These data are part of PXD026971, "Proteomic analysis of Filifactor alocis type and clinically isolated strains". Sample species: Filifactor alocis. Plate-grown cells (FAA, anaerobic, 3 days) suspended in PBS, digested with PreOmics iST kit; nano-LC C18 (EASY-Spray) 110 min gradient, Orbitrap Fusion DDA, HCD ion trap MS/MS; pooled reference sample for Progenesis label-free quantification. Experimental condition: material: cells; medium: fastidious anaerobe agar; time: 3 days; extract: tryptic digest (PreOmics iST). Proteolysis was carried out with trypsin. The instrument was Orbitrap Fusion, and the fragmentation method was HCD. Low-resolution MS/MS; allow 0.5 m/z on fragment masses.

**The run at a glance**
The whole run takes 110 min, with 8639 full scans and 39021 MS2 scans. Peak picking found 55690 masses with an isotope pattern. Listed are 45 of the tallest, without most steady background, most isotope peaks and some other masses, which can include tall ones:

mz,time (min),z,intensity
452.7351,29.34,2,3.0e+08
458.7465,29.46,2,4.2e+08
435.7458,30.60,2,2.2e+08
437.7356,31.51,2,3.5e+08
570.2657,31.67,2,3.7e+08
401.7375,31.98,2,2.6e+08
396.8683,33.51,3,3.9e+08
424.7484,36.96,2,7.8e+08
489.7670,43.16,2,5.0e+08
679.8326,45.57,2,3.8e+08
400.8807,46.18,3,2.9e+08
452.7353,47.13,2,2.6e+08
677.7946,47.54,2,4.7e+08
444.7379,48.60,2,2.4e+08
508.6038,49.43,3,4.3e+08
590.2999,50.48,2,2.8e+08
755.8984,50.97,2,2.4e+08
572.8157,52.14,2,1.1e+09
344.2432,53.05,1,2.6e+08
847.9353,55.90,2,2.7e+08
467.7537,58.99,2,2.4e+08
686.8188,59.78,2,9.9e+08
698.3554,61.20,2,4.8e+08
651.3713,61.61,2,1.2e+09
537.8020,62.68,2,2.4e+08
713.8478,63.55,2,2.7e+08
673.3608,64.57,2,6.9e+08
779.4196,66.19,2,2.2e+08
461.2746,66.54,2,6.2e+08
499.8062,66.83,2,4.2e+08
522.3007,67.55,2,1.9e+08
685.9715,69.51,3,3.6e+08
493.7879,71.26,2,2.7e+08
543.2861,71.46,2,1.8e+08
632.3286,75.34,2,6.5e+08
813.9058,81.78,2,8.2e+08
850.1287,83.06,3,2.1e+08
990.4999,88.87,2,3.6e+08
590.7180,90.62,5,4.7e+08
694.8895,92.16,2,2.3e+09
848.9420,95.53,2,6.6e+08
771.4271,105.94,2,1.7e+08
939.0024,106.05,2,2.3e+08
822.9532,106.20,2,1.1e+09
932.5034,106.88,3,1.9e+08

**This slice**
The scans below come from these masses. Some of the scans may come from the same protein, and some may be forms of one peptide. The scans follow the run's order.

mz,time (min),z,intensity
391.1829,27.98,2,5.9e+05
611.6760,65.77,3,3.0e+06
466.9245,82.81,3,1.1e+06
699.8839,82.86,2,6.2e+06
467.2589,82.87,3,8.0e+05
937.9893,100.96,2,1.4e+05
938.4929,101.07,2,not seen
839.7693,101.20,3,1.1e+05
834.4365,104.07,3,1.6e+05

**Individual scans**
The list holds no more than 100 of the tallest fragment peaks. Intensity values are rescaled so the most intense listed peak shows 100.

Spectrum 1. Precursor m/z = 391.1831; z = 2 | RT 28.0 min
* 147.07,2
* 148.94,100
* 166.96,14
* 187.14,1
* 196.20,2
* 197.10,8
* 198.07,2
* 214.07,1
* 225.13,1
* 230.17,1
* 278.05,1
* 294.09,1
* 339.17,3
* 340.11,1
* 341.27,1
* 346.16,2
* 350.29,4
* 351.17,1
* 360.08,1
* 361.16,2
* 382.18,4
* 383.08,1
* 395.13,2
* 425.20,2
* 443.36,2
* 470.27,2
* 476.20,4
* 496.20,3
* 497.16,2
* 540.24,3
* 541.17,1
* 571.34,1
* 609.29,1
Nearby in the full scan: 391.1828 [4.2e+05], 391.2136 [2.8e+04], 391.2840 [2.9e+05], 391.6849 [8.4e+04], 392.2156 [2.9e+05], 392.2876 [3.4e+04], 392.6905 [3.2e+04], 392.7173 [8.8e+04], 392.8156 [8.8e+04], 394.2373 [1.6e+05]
Peak identities: nothing assigned
Proposed peptide: unassigned

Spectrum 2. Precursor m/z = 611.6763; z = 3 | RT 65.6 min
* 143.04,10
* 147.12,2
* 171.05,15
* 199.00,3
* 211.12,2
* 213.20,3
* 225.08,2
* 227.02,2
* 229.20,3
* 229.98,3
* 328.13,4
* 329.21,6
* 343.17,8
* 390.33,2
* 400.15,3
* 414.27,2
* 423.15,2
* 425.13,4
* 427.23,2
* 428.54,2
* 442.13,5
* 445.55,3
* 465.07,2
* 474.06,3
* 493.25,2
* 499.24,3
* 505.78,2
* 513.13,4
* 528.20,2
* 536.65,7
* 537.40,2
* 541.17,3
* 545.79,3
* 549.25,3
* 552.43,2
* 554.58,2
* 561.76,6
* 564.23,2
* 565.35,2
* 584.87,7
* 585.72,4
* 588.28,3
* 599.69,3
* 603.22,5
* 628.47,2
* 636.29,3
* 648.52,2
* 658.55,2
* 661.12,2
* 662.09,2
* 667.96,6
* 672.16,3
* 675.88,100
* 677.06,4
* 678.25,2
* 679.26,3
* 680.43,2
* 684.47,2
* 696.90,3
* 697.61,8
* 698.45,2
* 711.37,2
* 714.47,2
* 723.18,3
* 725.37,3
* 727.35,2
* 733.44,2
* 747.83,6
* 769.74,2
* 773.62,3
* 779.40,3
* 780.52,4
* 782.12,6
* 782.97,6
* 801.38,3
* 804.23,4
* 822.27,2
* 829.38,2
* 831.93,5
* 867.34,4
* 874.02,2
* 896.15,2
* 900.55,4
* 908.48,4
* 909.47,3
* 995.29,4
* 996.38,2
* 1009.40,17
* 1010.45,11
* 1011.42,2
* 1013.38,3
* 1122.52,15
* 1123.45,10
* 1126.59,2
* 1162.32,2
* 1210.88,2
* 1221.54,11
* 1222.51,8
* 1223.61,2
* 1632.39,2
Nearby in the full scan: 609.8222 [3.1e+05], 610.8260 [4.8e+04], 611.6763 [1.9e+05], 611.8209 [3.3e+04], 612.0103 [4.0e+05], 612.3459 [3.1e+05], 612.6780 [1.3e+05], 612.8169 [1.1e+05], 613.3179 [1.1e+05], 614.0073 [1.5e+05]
Peak identities: nothing assigned
Proposed peptide: no peptide assigned

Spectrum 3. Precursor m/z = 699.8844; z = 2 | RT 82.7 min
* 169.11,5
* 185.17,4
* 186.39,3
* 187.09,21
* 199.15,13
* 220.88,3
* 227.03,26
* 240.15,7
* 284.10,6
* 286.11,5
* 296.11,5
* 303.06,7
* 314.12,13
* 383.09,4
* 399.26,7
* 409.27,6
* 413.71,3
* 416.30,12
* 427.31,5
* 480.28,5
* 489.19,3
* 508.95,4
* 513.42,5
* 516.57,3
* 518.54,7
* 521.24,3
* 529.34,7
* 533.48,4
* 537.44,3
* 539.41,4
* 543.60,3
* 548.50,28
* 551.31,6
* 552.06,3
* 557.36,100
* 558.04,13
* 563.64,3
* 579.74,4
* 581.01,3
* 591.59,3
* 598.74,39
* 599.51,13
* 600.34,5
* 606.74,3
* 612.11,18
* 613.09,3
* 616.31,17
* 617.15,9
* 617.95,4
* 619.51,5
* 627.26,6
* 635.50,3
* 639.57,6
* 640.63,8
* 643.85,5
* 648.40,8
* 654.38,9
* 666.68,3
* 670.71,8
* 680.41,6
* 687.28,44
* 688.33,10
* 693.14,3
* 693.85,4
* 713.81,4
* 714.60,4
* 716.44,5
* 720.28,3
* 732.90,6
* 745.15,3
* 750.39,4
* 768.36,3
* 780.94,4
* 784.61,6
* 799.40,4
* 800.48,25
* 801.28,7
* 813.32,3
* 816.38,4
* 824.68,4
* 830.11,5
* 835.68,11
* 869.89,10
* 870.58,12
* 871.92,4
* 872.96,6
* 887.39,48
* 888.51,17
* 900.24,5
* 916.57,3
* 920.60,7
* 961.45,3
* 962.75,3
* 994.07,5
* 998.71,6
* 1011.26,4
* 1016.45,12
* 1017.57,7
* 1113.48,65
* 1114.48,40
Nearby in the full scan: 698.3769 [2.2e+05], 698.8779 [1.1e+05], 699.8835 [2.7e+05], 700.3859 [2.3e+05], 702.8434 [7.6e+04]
Peak identities: y2 +QR = 303.06 | y3 +I = 416.30 | y4 +L = 529.34 | y5 +S = 616.31 | y6 +A = 687.28 | y7 +I = 800.48 | y8 +S = 887.39 | y9 +E = 1016.45 | y10 +P = 1113.48 | y10²⁺ = 557.36 | b2 +EG = 187.09 | b4 +VP = 383.09 | y10-H2O²⁺ = 548.50 | b2-H2O = 169.11 | b9 or y8-NH3 = 870.58 | y5 13C = 617.15 | y6 13C = 688.33 | y8 13C = 888.51 | y9 13C = 1017.57 | y10 13C = 1114.48
Proposed peptide: EGVPESIASLIQR
Posterior probability: 99%

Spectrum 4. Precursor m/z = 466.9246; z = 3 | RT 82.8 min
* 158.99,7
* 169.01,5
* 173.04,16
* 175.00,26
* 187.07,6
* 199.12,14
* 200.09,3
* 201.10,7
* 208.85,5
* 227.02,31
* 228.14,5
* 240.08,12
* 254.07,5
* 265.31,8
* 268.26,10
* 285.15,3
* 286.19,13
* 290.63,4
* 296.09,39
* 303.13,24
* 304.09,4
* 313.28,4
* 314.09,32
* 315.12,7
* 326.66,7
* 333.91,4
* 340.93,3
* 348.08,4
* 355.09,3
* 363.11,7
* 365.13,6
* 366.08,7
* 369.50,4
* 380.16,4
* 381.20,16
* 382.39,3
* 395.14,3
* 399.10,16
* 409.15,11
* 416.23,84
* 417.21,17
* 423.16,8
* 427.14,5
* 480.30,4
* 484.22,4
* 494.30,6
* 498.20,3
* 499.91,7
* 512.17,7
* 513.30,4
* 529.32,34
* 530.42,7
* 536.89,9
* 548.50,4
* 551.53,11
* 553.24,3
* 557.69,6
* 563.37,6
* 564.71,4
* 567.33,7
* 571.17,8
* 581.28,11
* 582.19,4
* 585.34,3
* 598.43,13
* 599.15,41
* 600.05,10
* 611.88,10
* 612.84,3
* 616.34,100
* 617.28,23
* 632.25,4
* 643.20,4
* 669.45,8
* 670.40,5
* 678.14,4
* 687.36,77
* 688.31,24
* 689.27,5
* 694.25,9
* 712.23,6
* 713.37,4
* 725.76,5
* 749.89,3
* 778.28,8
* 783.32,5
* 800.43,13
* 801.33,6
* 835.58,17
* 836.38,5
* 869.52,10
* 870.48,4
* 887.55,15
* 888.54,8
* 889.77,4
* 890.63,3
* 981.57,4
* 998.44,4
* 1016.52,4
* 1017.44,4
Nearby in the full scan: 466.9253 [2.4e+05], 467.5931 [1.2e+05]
The same neutral mass as scan 3, at another charge and at about the same time. The peaks in common include that scan's y2, y3, y4, y5, y6, y7, y8 and y9.
Peak identities: y1 +R = 175.00 | y2 +Q = 303.13 | y3 +I = 416.23 | y4 +L = 529.32 | y5 +S = 616.34 | y6 +A = 687.36 | y7 +I = 800.43 | y8 +S = 887.55 | y9 +E = 1016.52 | b2 +EG = 187.07 | b3 +V = 286.19 | b5 +PE = 512.17 | b6 +S = 599.15 | b7 +I = 712.23 | b8 +A = 783.32 | y2-H2O = 285.15 | y3-NH3 = 399.10 | y8-H2O = 869.52 | b2-H2O = 169.01 | b4-H2O = 365.13 | a2 = 158.99 | y3 13C = 417.21 | y4 13C = 530.42 | b6 13C = 600.05 | y5 13C = 617.28 | y6 13C = 688.31 | y7 13C = 801.33 | y8 13C = 888.54
Proposed peptide: EGVPESIASLIQR
Posterior probability: 99%

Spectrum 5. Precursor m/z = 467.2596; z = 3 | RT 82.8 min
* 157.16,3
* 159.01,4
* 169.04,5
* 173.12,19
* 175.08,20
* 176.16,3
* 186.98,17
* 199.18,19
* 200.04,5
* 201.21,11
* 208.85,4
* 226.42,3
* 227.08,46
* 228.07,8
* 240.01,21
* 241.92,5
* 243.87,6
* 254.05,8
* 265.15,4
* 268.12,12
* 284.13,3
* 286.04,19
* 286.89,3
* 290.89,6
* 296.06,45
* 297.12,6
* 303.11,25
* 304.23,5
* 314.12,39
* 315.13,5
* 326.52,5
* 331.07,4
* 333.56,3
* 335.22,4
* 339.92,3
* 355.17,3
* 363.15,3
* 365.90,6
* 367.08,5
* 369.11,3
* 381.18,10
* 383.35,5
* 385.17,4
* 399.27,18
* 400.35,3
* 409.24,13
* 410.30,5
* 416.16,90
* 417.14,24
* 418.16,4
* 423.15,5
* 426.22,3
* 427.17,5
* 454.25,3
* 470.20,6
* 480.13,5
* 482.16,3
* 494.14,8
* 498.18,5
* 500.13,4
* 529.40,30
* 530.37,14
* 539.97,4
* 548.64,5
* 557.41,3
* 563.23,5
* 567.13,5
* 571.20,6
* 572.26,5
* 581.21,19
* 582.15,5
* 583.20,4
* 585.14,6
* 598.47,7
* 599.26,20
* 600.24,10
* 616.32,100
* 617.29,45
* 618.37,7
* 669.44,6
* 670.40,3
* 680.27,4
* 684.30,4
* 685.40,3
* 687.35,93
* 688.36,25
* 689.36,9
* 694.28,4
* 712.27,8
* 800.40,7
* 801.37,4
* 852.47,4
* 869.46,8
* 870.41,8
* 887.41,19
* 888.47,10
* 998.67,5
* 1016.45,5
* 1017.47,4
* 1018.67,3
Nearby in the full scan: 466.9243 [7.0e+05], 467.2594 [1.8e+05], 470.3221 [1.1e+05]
Peak identities: y1 +R = 175.08 | y2 +Q = 303.11 | y3 +I = 416.16 | y4 +L = 529.40 | y5 +S = 616.32 | y6 +A = 687.35 | y7 +I = 800.40 | y8 +S = 887.41 | y9 +E = 1016.45 | b2 +EG = 186.98 | b3 +V = 286.04 | b7 = 712.27 | b2-H2O = 169.04 | b3-H2O = 268.12 | b5-H2O = 494.14 | b6-H2O = 581.21 | a2 = 159.01 | b6 or y5-NH3 = 599.26 | y3 13C = 417.14 | y4 13C = 530.37 | b6-H2O 13C = 582.15 | y5 13C = 617.29 | y6 13C = 688.36 | y7 13C = 801.37 | y8 13C = 888.47
Proposed peptide: EGVPESIASLIQR at M+1
Posterior probability: 99%

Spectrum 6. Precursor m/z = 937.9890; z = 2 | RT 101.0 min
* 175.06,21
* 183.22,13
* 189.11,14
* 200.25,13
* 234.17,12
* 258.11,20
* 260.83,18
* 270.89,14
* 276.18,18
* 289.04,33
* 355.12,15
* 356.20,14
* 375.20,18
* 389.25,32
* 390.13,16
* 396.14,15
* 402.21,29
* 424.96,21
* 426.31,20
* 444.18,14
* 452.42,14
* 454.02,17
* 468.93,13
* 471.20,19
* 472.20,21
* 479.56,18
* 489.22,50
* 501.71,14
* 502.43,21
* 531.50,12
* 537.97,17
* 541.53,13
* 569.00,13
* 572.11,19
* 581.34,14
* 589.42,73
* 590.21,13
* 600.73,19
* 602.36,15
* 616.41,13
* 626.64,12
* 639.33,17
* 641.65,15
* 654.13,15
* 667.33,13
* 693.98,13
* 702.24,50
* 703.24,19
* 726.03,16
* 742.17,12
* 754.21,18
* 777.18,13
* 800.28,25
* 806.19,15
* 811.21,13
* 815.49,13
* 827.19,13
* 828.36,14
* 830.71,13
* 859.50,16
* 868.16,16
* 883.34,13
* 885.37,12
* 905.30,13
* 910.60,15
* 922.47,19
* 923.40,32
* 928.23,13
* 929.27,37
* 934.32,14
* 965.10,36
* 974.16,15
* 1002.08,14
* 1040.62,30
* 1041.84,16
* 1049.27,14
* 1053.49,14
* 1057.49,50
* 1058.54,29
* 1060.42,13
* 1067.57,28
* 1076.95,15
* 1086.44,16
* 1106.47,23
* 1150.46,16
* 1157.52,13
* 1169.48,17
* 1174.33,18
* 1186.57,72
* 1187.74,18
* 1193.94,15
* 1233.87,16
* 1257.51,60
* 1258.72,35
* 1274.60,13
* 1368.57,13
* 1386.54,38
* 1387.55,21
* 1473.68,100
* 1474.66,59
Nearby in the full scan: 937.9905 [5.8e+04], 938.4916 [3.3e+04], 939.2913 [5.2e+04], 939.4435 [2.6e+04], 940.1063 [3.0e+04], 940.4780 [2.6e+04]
Peak identities: y2 +EK = 276.18 | y3 +L = 389.25 | y4 +L = 502.43 | y5 +S = 589.42 | y6 +L = 702.24 | y7 +I = 815.49 | y9 +QN = 1057.49 | y10 +E = 1186.57 | y11 +A = 1257.51 | y12 +E = 1386.54 | y12²⁺ = 693.98 | y13 +S = 1473.68 | b2 +SS = 175.06 | b3 +N = 289.04 | b4 +L = 402.21 | b5 +S = 489.22 | b10 = 1060.42 | y2-H2O = 258.11 | b3-H2O = 270.89 | b5-H2O = 471.20 | b5-NH3 = 472.20 | b8-H2O = 800.28 | b9-H2O = 928.23 | y6 13C = 703.24 | y9 13C = 1058.54 | y10 13C = 1187.74 | y12 13C = 1387.55 | y13 13C = 1474.66
Proposed peptide: SSNLSEAEQNILSLLEK
Posterior probability: 99%

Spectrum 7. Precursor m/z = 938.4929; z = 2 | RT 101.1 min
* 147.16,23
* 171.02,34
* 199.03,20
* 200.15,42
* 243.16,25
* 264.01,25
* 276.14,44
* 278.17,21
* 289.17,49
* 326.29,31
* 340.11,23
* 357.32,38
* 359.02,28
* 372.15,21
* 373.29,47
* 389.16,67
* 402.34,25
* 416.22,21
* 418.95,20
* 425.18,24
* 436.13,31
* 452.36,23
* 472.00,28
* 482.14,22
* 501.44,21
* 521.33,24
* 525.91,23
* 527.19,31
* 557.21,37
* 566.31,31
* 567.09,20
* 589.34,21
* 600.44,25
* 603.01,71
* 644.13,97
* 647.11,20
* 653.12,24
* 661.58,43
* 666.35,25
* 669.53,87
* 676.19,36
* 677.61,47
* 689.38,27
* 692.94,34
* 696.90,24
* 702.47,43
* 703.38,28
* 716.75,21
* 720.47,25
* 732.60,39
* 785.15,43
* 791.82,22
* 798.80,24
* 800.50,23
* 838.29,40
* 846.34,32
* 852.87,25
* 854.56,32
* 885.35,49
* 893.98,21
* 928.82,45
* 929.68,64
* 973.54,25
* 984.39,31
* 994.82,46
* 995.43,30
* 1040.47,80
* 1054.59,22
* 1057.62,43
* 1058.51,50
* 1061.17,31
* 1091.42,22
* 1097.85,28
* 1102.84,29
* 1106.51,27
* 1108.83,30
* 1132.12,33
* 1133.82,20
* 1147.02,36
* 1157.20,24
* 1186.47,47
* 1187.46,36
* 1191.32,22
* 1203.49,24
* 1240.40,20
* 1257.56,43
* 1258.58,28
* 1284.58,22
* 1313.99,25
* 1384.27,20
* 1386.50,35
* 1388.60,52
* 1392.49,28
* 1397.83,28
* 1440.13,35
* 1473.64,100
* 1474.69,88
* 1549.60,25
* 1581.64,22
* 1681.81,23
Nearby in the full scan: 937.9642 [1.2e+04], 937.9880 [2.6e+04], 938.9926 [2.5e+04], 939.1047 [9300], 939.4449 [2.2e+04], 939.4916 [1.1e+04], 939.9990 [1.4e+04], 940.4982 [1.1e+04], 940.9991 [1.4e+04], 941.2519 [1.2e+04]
Peak identities: y2 +EK = 276.14 | y3 +L = 389.16 | y5 +SL = 589.34 | y6 +L = 702.47 | y9 +QNI = 1057.62 | y10 +E = 1186.47 | y11 +A = 1257.56 | y12 +E = 1386.50 | y13 +S = 1473.64 | b3 +SSN = 289.17 | b4 +L = 402.34 | b7 +SEA = 689.38 | y3-NH3 = 372.15 | b5-NH3 = 472.00 | b6-H2O = 600.44 | y1 or a2 = 147.16 | parent-H2O²⁺ = 928.82 | y10 13C = 1187.46 | y11 13C = 1258.58 | y13 13C = 1474.69
Proposed peptide: SSNLSEAEQNILSLLEK at M+1
Posterior probability: 99%

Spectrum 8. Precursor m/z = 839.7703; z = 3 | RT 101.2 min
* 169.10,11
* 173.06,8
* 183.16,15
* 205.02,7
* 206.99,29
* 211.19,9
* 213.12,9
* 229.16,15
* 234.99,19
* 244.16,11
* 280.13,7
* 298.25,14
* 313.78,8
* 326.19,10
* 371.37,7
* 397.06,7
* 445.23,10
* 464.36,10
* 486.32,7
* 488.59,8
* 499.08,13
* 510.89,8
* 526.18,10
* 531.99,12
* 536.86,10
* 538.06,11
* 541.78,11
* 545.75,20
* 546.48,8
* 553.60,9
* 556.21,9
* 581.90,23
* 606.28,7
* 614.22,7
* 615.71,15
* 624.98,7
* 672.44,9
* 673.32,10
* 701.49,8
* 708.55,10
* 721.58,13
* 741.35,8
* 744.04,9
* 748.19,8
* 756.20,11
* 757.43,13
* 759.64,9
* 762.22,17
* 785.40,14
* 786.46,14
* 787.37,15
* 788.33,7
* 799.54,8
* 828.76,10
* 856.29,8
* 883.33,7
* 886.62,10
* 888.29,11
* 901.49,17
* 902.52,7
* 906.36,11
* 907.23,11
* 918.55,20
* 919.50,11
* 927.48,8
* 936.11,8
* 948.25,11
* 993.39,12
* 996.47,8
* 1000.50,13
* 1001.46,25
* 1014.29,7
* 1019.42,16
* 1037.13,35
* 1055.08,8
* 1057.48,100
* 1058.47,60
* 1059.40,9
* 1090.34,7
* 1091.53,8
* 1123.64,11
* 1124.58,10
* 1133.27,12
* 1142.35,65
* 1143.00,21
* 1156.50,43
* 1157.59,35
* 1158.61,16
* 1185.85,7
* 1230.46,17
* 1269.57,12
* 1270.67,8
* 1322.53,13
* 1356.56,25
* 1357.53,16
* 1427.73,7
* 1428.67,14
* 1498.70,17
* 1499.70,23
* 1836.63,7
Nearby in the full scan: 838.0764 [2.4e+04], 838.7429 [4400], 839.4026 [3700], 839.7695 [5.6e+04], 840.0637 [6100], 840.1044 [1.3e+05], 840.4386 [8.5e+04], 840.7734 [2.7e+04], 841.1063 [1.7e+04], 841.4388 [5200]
Peak identities: y3 +HIK = 397.06 | y4 +E = 526.18 | y5 +F = 673.32 | y7 +DL = 901.49 | y8 +V = 1000.50 | y9 +G = 1057.48 | y10 +V = 1156.50 | y11 +I = 1269.57 | y12 +S = 1356.56 | y13 +A = 1427.73 | y14 +A = 1498.70 | y15³⁺ +I = 538.06 | y18²⁺ +TTG = 936.11 | y19²⁺ +D = 993.39 | y20²⁺ +S = 1037.13 | y22²⁺ +PL = 1142.35 | b2 +M[+15.9949]S = 234.99 | b4 +PL = 445.23 | b7 +SDT = 748.19 | b9 +TG = 906.36 | b10 +I = 1019.42 | b11 +A = 1090.34 | b13²⁺ +AS = 624.98 | b16²⁺ +IVG = 759.64 | b20²⁺ = 996.47 | y7-H2O = 883.33 | b9-H2O = 888.29 | b10-H2O = 1001.46 | b13-H2O = 1230.46 | b14-H2O²⁺ = 672.44 | b16-H2O = 1499.70 | a2 = 206.99 | b5 or y15-H2O³⁺ = 531.99 | y7 13C = 902.52 | y9 13C = 1058.47 | y10 13C = 1157.59 | y11 13C = 1270.67 | y12 13C = 1357.53
Proposed peptide: M[+15.9949]SPLSDTTGIAASIVGVDLFEHIK
Posterior probability: 99%

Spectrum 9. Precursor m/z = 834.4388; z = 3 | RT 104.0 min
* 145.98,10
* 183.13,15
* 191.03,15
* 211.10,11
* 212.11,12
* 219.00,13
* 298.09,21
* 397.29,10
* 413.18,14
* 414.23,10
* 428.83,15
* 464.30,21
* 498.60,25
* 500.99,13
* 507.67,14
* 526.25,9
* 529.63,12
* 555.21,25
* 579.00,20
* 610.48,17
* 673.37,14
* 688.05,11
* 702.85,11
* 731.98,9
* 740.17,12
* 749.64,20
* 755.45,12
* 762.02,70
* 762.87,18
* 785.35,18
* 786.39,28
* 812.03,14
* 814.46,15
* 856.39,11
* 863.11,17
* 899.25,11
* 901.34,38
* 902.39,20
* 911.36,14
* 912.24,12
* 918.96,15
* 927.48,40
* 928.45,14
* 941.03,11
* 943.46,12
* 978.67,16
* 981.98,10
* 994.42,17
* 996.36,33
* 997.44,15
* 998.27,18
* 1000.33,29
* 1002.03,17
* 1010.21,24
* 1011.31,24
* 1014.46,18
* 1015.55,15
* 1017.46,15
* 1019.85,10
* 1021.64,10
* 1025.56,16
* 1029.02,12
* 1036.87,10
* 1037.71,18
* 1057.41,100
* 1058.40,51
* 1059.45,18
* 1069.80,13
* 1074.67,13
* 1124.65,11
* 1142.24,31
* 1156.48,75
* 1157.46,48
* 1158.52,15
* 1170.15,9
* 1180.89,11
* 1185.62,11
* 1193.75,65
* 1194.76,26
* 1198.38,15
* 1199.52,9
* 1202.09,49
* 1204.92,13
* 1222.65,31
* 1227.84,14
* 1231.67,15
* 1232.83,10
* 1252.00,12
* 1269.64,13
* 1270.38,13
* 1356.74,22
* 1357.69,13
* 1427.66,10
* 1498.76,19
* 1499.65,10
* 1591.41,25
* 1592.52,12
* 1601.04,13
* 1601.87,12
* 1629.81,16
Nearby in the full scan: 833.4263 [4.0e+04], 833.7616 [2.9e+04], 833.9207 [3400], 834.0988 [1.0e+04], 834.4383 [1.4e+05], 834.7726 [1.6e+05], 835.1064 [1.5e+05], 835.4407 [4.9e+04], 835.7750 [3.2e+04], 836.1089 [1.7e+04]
Relative to scan 8, this peptide measures about 15.99 Da lighter. The peaks in common include scan 8's y9, y10, y11, y12, y13, y14, y20²⁺ and y22²⁺. Moved by the same mass: scan 8's b2 to 219.00.
Peak identities: y4 = 526.25 | y6 +LF = 786.39 | y7 +D = 901.34 | y8 +V = 1000.33 | y9 +G = 1057.41 | y10 +V = 1156.48 | y11 +I = 1269.64 | y12 +S = 1356.74 | y13 +A = 1427.66 | y14 +A = 1498.76 | y20²⁺ = 1036.87 | y22²⁺ +PL = 1142.24 | y22³⁺ = 762.02 | y23²⁺ +S = 1185.62 | b2 +MS = 219.00 | a2 = 191.03 | b14²⁺ or y5 = 673.37 | y7 13C = 902.39 | y9 13C = 1058.40 | y10 13C = 1157.46 | y12 13C = 1357.69 | y14 13C = 1499.65
Proposed peptide: MSPLSDTTGIAASIVGVDLFEHIK
Posterior probability: 99%

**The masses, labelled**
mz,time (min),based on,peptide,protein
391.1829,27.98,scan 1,unlabelled,-
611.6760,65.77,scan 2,unlabelled,-
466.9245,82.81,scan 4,EGVPESIASLIQR,nhaC
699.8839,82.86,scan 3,EGVPESIASLIQR,nhaC
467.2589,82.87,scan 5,EGVPESIASLIQR at M+1,nhaC
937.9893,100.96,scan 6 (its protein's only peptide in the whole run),SSNLSEAEQNILSLLEK,dprA (rests on one peptide)
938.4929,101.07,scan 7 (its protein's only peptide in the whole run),SSNLSEAEQNILSLLEK at M+1,dprA (rests on one peptide)
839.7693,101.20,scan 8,M[+15.9949]SPLSDTTGIAASIVGVDLFEHIK,nhaC
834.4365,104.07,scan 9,MSPLSDTTGIAASIVGVDLFEHIK,nhaC

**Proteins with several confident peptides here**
- Scans 3, 4, 5, 8 and 9: 2 peptides of Na+/H+ antiporter NhaC (nhaC, D6GTK0). These scans cover residues 170-193 and 296-308 of its 461 residues.